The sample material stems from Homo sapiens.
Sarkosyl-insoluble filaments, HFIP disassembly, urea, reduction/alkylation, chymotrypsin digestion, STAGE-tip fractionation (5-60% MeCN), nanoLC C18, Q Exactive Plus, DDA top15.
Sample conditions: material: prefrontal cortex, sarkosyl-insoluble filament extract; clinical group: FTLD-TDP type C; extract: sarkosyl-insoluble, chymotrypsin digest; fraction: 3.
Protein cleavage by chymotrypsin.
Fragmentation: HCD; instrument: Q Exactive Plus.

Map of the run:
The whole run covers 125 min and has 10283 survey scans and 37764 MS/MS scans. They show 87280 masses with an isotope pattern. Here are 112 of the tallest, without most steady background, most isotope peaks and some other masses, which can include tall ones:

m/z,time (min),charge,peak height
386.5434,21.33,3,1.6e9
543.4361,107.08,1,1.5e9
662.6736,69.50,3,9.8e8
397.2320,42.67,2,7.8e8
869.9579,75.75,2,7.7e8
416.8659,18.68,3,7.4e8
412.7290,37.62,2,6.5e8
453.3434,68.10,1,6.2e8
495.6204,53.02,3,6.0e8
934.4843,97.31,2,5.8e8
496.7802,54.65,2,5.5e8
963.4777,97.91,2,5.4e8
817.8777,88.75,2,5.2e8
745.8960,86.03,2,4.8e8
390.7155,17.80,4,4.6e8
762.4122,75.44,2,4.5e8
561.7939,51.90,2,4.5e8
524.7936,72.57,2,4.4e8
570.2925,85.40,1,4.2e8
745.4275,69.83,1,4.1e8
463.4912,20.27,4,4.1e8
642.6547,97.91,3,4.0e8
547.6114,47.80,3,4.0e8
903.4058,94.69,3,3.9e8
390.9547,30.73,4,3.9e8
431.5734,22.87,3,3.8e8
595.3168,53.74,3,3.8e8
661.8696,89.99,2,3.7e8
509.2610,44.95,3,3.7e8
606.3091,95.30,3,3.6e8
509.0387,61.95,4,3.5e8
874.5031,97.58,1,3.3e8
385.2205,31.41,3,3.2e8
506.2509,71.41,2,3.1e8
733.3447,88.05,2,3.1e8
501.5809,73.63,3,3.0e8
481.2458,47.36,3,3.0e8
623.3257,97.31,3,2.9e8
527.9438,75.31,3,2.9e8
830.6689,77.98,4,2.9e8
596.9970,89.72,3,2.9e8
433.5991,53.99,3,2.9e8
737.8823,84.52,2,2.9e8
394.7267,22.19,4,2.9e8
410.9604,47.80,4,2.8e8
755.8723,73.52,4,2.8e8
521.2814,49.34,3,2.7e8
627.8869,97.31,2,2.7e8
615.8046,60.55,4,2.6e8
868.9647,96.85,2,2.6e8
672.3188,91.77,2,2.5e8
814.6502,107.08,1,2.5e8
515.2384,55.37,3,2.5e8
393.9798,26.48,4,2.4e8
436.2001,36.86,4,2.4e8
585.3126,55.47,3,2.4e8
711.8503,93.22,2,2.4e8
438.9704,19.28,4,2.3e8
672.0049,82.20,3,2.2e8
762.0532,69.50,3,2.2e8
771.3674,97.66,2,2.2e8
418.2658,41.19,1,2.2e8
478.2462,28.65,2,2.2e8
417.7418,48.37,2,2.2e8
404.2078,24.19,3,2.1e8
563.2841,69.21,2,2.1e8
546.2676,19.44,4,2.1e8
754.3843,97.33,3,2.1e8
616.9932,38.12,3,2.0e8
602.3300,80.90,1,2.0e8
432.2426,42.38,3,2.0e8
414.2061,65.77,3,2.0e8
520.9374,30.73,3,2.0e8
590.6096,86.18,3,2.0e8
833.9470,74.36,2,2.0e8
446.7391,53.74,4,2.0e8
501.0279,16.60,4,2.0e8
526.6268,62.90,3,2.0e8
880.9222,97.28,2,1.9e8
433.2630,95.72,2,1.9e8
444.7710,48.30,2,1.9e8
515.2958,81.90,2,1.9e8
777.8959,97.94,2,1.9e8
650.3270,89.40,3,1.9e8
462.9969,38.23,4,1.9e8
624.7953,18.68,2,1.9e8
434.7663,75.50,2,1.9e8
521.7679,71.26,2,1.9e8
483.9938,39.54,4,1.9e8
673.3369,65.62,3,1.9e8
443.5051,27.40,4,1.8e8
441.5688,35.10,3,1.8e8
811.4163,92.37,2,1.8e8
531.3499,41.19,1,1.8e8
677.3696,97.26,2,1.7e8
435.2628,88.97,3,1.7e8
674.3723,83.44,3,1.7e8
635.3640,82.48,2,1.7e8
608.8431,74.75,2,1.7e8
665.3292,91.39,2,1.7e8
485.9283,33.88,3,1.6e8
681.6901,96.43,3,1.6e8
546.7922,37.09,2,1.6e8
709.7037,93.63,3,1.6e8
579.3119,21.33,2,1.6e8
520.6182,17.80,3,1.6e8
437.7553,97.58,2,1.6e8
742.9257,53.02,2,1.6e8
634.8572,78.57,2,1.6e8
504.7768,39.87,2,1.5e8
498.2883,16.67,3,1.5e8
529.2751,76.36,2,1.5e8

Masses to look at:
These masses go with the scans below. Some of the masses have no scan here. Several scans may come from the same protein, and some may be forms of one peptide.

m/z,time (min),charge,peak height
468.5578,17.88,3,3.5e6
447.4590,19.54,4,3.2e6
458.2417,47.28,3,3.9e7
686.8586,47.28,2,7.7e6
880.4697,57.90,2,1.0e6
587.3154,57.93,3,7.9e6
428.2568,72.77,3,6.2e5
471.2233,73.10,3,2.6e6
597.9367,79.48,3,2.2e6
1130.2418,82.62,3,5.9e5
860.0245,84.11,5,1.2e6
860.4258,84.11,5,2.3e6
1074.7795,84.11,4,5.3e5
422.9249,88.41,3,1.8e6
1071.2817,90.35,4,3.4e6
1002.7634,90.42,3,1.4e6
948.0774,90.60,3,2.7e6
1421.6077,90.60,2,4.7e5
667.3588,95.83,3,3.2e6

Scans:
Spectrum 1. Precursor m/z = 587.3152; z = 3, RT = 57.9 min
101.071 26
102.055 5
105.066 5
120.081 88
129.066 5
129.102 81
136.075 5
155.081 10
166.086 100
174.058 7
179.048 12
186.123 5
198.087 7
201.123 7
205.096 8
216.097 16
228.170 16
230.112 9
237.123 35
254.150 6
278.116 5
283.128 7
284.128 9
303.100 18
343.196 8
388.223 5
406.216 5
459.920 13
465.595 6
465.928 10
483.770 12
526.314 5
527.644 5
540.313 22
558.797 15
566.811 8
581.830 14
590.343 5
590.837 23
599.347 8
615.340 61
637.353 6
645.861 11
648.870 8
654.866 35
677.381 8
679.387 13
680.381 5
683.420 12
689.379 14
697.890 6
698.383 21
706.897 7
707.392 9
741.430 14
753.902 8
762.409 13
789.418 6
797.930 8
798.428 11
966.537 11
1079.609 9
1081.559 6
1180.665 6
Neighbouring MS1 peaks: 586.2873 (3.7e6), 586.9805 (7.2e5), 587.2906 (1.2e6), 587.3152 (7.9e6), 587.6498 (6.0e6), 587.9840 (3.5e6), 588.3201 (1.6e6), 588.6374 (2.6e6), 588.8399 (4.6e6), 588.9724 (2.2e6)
First choice: VKDLARPGEITQSQAF
How sure: 0.99
From: Vacuolar protein sorting-associated protein 26B (VPS26B, Q4G0F5)
Interpreted peaks: immonium Q 101.071, immonium E 102.055, immonium F 120.081, internal PG 155.081, y1 166.086, internal QS-H2O 198.087, internal QS 216.097, b2 228.170, internal TQ 230.112, y2 237.123, b3 343.196, b9++ 483.770, b10++ 540.313, b11-H2O++ 581.830, b11++ 590.837, b12-H2O++ 645.861, b12++ 654.866, b6 683.420, b13-H2O++ 689.379, b13++ 698.383, b14-NH3++ 753.902, b14++ 762.409, b15-NH3++ 789.418, b15++ 797.930, b15++ 13C 798.428, b9 966.537, b10 1079.609, b11 1180.665

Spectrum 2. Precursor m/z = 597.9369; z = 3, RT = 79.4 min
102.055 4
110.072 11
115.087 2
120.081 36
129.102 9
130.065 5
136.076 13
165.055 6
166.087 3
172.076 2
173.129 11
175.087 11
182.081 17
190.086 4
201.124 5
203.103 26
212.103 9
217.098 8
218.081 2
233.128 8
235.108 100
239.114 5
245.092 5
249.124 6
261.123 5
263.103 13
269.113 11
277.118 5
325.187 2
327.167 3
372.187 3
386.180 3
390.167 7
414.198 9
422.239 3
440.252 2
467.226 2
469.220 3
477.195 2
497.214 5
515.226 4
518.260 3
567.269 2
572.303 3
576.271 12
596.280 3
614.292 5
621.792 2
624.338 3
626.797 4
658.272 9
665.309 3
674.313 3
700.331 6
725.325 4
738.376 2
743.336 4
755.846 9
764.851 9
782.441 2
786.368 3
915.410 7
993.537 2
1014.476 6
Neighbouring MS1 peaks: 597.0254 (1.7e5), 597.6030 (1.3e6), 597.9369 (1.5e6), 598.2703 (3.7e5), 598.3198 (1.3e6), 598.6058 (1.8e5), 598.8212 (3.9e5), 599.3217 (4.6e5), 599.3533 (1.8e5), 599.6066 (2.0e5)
First choice: DFEFTHVEKPYESY selected as M+1
How sure: 0.99
From: Vacuolar protein sorting-associated protein 26B (VPS26B, Q4G0F5)
Interpreted peaks: immonium E 102.055, immonium H 110.072, immonium F 120.081, immonium Y 136.076, y1 182.081, internal PY-CO 233.128, a2 235.108, internal TH 239.114, b2-H2O 245.092, internal FT 249.124, internal PY 261.123, b2 263.103, y2 269.113, internal FE 277.118, internal FTH 386.180, internal PYE 390.167, y11+++ 467.226, internal PYES 477.195, internal EFTH 515.226, internal EKPY 518.260, b9++ 567.269, y9++ 576.271, y10++ 626.797, y5 658.272, y11++ 700.331, y12-H2O++ 755.846, y12++ 764.851, y6 786.368, y7 915.410, y8 1014.476

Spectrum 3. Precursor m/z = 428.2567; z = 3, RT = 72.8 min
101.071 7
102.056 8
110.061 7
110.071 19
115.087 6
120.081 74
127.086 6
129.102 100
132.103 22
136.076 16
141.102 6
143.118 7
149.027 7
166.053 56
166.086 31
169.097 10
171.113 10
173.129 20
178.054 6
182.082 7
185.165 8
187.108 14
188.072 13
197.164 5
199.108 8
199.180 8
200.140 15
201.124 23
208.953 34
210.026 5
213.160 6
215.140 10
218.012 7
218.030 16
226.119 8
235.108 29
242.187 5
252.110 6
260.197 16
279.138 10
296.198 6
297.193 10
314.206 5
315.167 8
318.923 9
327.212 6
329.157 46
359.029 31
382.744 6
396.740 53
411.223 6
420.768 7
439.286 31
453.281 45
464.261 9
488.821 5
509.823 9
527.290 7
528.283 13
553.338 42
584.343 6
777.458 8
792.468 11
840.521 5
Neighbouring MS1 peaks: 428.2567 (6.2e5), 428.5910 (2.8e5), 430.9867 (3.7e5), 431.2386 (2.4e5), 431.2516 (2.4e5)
First choice: ISIKVHNIVLM[+15.9949]
How sure: 0.99
From: Transmembrane protein 106B (TMEM106B, Q9NUM4)
Interpreted peaks: y1-CH4SO 102.056, immonium H 110.071, y1 166.053, a2 173.129, b2 201.124, y2-CH4SO 215.140, y2 279.138, b3-H2O 296.198, b3 314.206, b7++ 396.740, b8++ 453.281, internal VHNI 464.261, y7-CH4SO 777.458, b7 792.468

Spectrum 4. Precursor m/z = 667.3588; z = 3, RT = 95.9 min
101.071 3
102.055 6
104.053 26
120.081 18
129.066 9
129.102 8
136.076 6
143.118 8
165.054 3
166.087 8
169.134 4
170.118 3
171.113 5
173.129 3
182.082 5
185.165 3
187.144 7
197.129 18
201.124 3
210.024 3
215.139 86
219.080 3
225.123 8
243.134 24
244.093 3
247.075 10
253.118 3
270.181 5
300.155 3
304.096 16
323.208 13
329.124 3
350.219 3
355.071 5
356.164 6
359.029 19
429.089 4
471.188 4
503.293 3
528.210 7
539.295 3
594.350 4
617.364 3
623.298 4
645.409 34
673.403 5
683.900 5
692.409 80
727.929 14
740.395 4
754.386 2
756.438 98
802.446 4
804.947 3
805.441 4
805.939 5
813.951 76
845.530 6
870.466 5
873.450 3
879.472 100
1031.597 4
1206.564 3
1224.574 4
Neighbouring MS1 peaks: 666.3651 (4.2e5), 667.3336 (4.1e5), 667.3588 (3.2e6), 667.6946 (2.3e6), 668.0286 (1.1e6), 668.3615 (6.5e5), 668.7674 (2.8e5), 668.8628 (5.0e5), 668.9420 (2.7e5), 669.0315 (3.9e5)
First choice: EIMDGAPVRGESIPIRLF
How sure: 0.99
From: Vacuolar protein sorting-associated protein 26B (VPS26B, Q4G0F5)
Interpreted peaks: internal GA-CO 101.071, a1 102.055, immonium M 104.053, immonium F 120.081, internal GA 129.066, y1 166.087, internal PV-CO 169.134, internal SI-CO 173.129, internal PV 197.129, internal SI 201.124, a2 215.139, internal MD-CO 219.080, b2-H2O 225.123, b2 243.134, internal DGA 244.093, internal MD 247.075, internal MDG 304.096, y5++ 323.208, b3-H2O 356.164, b4-H2O 471.188, b5-H2O 528.210, internal PVRGE 539.295, y10++ 594.350, y5 645.409, y12-NH3++ 683.900, y12++ 692.409, y13++ 727.929, y14++ 756.438, y15-H2O++ 804.947, y15-NH3++ 805.441, y15-NH3++ 13C 805.939, y15++ 813.951, y7 845.530, y16-H2O++ 870.466, y16++ 879.472, y9 1031.597, b12-H2O 1224.574

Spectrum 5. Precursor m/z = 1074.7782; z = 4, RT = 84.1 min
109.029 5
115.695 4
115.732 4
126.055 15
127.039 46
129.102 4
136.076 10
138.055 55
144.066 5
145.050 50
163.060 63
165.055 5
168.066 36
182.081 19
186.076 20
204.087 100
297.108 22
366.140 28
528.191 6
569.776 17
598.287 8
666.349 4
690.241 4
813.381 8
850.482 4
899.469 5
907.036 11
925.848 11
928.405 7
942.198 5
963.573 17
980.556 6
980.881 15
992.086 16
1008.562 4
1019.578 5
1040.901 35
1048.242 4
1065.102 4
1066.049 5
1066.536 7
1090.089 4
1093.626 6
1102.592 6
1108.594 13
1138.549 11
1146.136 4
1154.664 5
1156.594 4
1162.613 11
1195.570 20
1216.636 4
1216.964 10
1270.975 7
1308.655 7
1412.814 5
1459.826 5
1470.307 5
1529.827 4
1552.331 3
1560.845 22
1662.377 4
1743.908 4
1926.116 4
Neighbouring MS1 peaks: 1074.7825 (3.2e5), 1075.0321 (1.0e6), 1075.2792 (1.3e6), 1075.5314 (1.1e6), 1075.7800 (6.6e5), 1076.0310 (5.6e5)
First choice: SKTVIGKARLNN[+1378.4757]ITIIGPLDM[+15.9949]KQIDY
How sure: 0.90
From: Transmembrane protein 106B (TMEM106B, Q9NUM4)
Interpreted peaks: immonium Y 136.076, HexNAc fragment 138.055, HexNAc fragment 144.066, HexNAc-2H2O 168.066, y1 182.081, HexNAc-H2O 186.076, HexNAc 204.087, y2 297.108, HexHexNAc 366.140, Hex2HexNAc 528.191, y9++ 569.776, y10++ 598.287, y5 666.349, y6 813.381, y7 928.405, Y1+++ 1040.901, y19++ 1102.592, Y2+++ 1108.594, y9 1138.549, Y3+++ 1162.613, y10 1195.570, Y4+++ 1216.636, Y4+++ 13C 1216.964, y11 1308.655, Y1++ 1560.845

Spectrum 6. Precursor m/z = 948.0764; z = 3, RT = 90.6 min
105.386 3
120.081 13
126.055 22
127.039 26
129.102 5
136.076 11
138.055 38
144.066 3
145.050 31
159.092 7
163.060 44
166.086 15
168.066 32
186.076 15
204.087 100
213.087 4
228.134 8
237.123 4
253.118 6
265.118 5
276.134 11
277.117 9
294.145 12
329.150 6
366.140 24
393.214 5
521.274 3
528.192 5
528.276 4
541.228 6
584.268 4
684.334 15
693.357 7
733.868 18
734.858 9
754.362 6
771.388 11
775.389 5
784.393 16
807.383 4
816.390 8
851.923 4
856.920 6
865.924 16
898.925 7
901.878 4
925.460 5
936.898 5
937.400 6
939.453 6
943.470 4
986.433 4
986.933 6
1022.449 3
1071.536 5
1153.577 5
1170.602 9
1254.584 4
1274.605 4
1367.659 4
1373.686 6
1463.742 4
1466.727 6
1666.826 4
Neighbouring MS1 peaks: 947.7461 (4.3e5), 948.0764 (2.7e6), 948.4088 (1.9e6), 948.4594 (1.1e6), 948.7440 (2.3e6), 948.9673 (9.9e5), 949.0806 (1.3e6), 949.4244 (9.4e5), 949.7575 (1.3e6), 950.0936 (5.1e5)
First choice: SVEVEN[+1378.4757]ITAQVQF
How sure: 0.90
From: Transmembrane protein 106B (TMEM106B, Q9NUM4)
Interpreted peaks: immonium F 120.081, HexNAc fragment 138.055, HexNAc fragment 144.066, y1 166.086, HexNAc-2H2O 168.066, HexNAc-H2O 186.076, HexNAc 204.087, internal NI 228.134, y2-H2O 276.134, y2-NH3 277.117, y2 294.145, HexHexNAc 366.140, y3 393.214, y4 521.274, Hex2HexNAc 528.192, y6 693.357, b7-NH3 754.362, b7 771.388, b9-H2O 925.460, b9 943.470, b10 1071.536, b11-NH3 1153.577, b11 1170.602, Y0 1463.742, Y1 1666.826

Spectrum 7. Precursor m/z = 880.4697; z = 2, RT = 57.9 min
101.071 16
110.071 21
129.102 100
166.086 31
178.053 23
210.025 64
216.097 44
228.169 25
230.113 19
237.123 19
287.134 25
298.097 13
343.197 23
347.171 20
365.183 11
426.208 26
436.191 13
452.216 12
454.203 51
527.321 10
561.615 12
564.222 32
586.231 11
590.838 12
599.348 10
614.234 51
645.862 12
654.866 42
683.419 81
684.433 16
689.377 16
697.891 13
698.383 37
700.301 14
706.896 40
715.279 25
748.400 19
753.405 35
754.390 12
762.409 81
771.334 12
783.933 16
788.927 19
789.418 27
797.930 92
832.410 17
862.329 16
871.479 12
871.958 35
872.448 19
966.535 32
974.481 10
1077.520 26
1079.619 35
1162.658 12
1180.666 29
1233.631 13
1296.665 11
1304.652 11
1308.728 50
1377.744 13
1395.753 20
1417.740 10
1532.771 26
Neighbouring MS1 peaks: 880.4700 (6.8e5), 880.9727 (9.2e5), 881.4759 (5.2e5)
The same neutral mass as scan 1, at another charge and at about the same time. The peaks in common include scan 1's b11, b11++, b12++, b13++, b14++, b15++, y1 and y2.
First choice: VKDLARPGEITQSQAF
How sure: 0.99
From: Vacuolar protein sorting-associated protein 26B (VPS26B, Q4G0F5)
Interpreted peaks: immonium Q 101.071, y1 166.086, internal QS 216.097, b2 228.169, internal TQ 230.113, y2 237.123, internal SQA 287.134, b3 343.197, y3-H2O 347.171, y3 365.183, y4 452.216, b5 527.321, b11++ 590.838, b12-H2O++ 645.862, b12++ 654.866, b6 683.419, b13-H2O++ 689.377, b13++ 698.383, b14-H2O++ 753.405, b14++ 762.409, b15-H2O++ 788.927, b15-NH3++ 789.418, b15++ 797.930, prec-NH3++ 871.958, b9 966.535, y10 1077.520, b10 1079.619, b11-H2O 1162.658, b11 1180.666, y11 1233.631, y12 1304.652, b12 1308.728, b13-H2O 1377.744, b13 1395.753, y13 1417.740, y14 1532.771

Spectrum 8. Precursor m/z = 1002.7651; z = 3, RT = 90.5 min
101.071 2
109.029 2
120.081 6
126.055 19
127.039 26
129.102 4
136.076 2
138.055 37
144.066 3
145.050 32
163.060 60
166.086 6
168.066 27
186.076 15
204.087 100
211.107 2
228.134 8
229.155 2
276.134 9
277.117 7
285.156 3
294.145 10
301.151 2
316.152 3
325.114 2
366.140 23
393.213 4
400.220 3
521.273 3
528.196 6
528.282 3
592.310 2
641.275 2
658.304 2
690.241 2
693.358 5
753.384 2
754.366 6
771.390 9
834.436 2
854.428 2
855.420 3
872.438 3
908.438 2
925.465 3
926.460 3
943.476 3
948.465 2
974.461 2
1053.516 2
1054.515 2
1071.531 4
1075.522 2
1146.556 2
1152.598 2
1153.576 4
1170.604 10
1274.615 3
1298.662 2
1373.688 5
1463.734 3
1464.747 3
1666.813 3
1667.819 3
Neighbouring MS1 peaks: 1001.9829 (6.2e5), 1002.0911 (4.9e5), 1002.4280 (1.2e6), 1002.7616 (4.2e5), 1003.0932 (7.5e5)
First choice: SVEVEN[+1540.5285]ITAQVQF selected as M+2
How sure: 0.90
From: Transmembrane protein 106B (TMEM106B, Q9NUM4)
Interpreted peaks: immonium Q 101.071, immonium F 120.081, HexNAc fragment 138.055, HexNAc fragment 144.066, y1 166.086, HexNAc-2H2O 168.066, HexNAc-H2O 186.076, HexNAc 204.087, internal NI 228.134, y2-H2O 276.134, y2-NH3 277.117, y2 294.145, internal TAQ 301.151, b3 316.152, HexHexNAc 366.140, y3 393.213, internal NITA 400.220, y4 521.273, Hex2HexNAc 528.196, y5 592.310, b6-NH3 641.275, b6 658.304, y6 693.358, b7-H2O 753.384, b7-NH3 754.366, b7 771.390, b8-H2O 854.428, b8 872.438, b9-H2O 925.465, b9 943.476, b10-H2O 1053.516, b10-NH3 1054.515, b10 1071.531, b11-H2O 1152.598, b11-NH3 1153.576, b11 1170.604, b12 1298.662, Y0 1463.734, Y0 13C 1464.747, Y1 1666.813, Y1 13C 1667.819

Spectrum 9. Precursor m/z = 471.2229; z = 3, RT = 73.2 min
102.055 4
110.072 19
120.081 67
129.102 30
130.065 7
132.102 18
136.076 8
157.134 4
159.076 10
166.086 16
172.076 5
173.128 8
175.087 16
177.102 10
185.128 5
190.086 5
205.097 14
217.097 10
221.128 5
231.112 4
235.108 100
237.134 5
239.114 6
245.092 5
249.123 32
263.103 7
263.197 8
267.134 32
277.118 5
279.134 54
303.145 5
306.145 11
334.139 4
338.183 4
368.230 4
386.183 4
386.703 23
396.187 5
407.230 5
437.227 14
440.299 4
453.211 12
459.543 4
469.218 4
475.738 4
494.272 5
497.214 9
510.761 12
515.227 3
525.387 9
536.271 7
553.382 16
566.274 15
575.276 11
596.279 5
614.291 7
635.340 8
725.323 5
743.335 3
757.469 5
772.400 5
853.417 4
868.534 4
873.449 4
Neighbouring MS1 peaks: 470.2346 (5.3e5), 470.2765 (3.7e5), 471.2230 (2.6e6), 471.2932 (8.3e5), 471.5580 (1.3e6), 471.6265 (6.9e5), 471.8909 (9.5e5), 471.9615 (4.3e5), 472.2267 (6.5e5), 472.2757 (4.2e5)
First choice: DFEFTHVEKPY
How sure: 0.99
From: Vacuolar protein sorting-associated protein 26B (VPS26B, Q4G0F5)
Interpreted peaks: immonium E 102.055, immonium H 110.072, immonium F 120.081, immonium Y 136.076, internal FT-CO 221.128, internal FT-H2O 231.112, a2 235.108, internal HV 237.134, internal TH 239.114, b2-H2O 245.092, internal FT 249.123, b2 263.103, internal FE 277.118, y2 279.134, internal THV 338.183, internal FTH 386.183, y6++ 386.703, y3 407.230, y7++ 437.227, internal HVEK 494.272, y8++ 510.761, internal EFTH 515.227, y4 536.271, y9-H2O++ 566.274, y5 635.340, y6 772.400, y7 873.449

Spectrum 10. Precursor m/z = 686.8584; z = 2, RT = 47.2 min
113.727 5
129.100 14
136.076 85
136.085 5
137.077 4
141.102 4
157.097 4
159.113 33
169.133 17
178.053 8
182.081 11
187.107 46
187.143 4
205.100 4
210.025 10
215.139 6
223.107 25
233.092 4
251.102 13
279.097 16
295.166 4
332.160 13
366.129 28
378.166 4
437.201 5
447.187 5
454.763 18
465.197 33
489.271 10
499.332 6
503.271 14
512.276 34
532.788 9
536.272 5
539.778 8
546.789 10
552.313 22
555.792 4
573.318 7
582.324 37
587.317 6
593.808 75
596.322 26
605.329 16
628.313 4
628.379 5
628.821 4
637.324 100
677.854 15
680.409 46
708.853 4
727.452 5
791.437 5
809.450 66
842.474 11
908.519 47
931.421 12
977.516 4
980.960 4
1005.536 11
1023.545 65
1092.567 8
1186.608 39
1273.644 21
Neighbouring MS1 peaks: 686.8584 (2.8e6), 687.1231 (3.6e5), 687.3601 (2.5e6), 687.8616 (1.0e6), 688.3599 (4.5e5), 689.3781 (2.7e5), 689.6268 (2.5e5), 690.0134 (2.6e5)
First choice: VSYDVQ[+0.9840]KRTIY
How sure: 0.99
From: Transmembrane protein 106B (TMEM106B, Q9NUM4)
Interpreted peaks: immonium Y 136.076, immonium Y 13C 137.077, a2 159.113, y1 182.081, b2 187.107, internal TI-CO 187.143, internal TI 215.139, internal SY-CO 223.107, internal SY-H2O 233.092, internal SY 251.102, internal YD 279.097, y2 295.166, b3-H2O 332.160, internal SYD 366.129, internal YDV 378.166, a4 437.201, b4-H2O 447.187, y7++ 454.763, b4 465.197, internal KRTI 499.332, y8-H2O++ 503.271, y8++ 512.276, b9++ 539.778, y4 552.313, b10-H2O++ 587.317, y9++ 593.808, b10++ 596.322, y10-H2O++ 628.313, y10-H2O++ 13C 628.821, y10++ 637.324, prec-H2O++ 677.854, y5 680.409, y6-H2O 791.437, y6 809.450, y7 908.519, y8-H2O 1005.536, y8 1023.545, y9 1186.608, y10 1273.644

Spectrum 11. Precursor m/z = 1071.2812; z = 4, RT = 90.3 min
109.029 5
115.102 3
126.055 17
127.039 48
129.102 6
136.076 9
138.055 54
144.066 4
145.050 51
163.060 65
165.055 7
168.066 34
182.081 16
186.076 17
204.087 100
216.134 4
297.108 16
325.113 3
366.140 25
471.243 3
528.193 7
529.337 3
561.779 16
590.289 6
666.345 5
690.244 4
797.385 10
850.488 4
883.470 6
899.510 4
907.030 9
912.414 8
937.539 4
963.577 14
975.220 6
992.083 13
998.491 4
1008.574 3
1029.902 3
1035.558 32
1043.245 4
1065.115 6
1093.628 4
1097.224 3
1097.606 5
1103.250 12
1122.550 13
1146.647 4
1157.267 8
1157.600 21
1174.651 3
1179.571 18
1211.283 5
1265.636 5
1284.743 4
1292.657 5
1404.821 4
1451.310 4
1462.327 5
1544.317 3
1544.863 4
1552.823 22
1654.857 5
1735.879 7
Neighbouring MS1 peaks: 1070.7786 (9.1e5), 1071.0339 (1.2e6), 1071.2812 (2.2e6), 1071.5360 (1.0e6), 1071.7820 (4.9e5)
First choice: unidentified

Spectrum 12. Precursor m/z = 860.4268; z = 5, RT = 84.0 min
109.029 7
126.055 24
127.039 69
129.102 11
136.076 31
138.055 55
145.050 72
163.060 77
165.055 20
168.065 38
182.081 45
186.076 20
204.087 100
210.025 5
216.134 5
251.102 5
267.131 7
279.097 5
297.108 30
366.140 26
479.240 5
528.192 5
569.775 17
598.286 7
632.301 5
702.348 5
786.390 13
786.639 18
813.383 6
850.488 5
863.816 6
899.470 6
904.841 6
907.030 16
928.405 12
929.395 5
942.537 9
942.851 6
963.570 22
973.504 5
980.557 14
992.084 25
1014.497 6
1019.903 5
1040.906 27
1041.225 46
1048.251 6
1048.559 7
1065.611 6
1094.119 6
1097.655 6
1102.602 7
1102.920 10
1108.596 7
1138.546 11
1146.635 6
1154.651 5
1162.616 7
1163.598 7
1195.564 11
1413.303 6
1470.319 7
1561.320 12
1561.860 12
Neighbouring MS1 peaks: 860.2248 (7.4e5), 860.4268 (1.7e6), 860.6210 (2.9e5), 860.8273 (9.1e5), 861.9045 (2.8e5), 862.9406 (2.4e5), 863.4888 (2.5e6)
First choice: SKTVIGKARLNN[+1378.4757]ITIIGPLDM[+15.9949]KQIDY selected as M+2
How sure: 0.90
From: Transmembrane protein 106B (TMEM106B, Q9NUM4)
Interpreted peaks: immonium Y 136.076, HexNAc fragment 138.055, HexNAc-2H2O 168.065, y1 182.081, HexNAc-H2O 186.076, HexNAc 204.087, b2 216.134, y2-H2O 279.097, y2 297.108, HexHexNAc 366.140, Hex2HexNAc 528.192, y9++ 569.775, y10++ 598.286, y6 813.383, y7 928.405, Y1+++ 1040.906, y19++ 1102.602, Y2+++ 1108.596, y9 1138.546, Y3+++ 1162.616, y10 1195.564

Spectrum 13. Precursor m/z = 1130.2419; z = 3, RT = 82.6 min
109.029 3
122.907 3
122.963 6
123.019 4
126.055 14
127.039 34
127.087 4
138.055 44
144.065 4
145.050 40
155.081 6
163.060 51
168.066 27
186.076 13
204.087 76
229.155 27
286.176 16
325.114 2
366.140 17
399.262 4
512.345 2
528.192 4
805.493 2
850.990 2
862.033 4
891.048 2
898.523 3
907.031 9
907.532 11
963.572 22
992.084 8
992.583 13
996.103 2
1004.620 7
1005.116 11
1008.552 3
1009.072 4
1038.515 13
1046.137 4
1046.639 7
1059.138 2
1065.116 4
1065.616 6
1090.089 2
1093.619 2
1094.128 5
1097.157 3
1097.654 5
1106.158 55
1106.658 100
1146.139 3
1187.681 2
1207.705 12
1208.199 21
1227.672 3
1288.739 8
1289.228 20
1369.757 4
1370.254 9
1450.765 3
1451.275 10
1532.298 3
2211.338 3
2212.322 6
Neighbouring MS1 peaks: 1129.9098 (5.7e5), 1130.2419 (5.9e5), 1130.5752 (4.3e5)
First choice: SKTVIGKARLNN[+1378.4757]ITIIGPL selected as M+2
How sure: 0.90
From: Transmembrane protein 106B (TMEM106B, Q9NUM4)
Interpreted peaks: internal GP-CO 127.087, HexNAc fragment 138.055, HexNAc fragment 144.065, internal GP 155.081, HexNAc-2H2O 168.066, HexNAc-H2O 186.076, HexNAc 204.087, y2 229.155, y3 286.176, HexHexNAc 366.140, y4 399.262, y5 512.345, Hex2HexNAc 528.192, b15++ 805.493, b16++ 862.033, Y0++ 1004.620, Y0++ 13C 1005.116, Y1++ 1106.158, Y1++ 13C 1106.658, Y2++ 1207.705, Y2++ 13C 1208.199, Y4++ 1369.757, Y4++ 13C 1370.254, Y5++ 1450.765, Y5++ 13C 1451.275

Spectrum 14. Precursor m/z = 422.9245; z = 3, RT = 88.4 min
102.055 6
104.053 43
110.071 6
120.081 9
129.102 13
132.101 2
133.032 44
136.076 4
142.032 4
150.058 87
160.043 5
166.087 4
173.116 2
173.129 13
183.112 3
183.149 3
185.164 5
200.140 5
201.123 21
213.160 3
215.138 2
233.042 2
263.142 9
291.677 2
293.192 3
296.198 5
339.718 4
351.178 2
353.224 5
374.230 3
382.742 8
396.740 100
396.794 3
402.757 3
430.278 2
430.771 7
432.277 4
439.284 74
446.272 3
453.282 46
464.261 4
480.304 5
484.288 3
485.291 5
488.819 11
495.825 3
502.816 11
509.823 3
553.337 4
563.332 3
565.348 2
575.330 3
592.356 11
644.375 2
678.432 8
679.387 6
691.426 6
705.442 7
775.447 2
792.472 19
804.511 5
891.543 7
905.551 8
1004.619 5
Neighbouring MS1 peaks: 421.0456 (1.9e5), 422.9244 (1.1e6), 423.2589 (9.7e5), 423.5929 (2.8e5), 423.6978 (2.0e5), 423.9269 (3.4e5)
Against scan 3, this peptide measures about 16.00 Da lighter. The peaks in common include that scan's b2, b7, b7++ and b8++. Moved by the same mass: that scan's y1 to 150.058, y2 to 263.142.
First choice: ISIKVHNIVLM
How sure: 0.99
From: Transmembrane protein 106B (TMEM106B, Q9NUM4)
Interpreted peaks: immonium M 104.053, immonium H 110.071, y1 150.058, a2 173.129, b2-H2O 183.112, internal IV-CO 185.164, b2 201.123, internal IV 213.160, y2 263.142, b3-H2O 296.198, b6++ 339.718, internal VHN 351.178, b7++ 396.740, b8++ 453.282, internal VHNI 464.261, b9++ 502.816, b6 678.432, b7-NH3 775.447, b7 792.472, b8 905.551, b9 1004.619

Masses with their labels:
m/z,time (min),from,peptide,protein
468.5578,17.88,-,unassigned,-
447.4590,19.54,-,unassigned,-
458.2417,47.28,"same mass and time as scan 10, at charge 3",VSYDVQ[+0.9840]KRTIY,TMEM106B
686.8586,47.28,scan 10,VSYDVQ[+0.9840]KRTIY,TMEM106B
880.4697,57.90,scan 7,VKDLARPGEITQSQAF,VPS26B
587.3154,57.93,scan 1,VKDLARPGEITQSQAF,VPS26B
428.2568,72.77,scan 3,ISIKVHNIVLM[+15.9949],TMEM106B
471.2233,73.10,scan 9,DFEFTHVEKPY,VPS26B
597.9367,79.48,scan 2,DFEFTHVEKPYESY selected as M+1,VPS26B
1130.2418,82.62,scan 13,SKTVIGKARLNN[+1378.4757]ITIIGPL selected as M+2,TMEM106B
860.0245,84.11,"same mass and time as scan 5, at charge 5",SKTVIGKARLNN[+1378.4757]ITIIGPLDM[+15.9949]KQIDY,TMEM106B
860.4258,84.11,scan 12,SKTVIGKARLNN[+1378.4757]ITIIGPLDM[+15.9949]KQIDY selected as M+2,TMEM106B
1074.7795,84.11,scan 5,SKTVIGKARLNN[+1378.4757]ITIIGPLDM[+15.9949]KQIDY,TMEM106B
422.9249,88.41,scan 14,ISIKVHNIVLM,TMEM106B
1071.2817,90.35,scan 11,unassigned,-
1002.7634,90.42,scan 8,SVEVEN[+1540.5285]ITAQVQF selected as M+2,TMEM106B
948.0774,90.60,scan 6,SVEVEN[+1378.4757]ITAQVQF,TMEM106B
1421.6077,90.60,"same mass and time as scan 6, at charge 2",SVEVEN[+1378.4757]ITAQVQF,TMEM106B
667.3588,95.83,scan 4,EIMDGAPVRGESIPIRLF,VPS26B

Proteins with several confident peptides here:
- Scans 1, 2, 4, 7 and 9: 4 peptides of Vacuolar protein sorting-associated protein 26B (VPS26B, Q4G0F5). These scans cover residues 90-119 and 232-249 of its 336 residues.
- Scans 3, 5, 6, 8, 10, 12, 13 and 14: 5 peptides of Transmembrane protein 106B (TMEM106B, Q9NUM4). These scans cover residues 133-143, 159-197 and 217-227 of its 274 residues.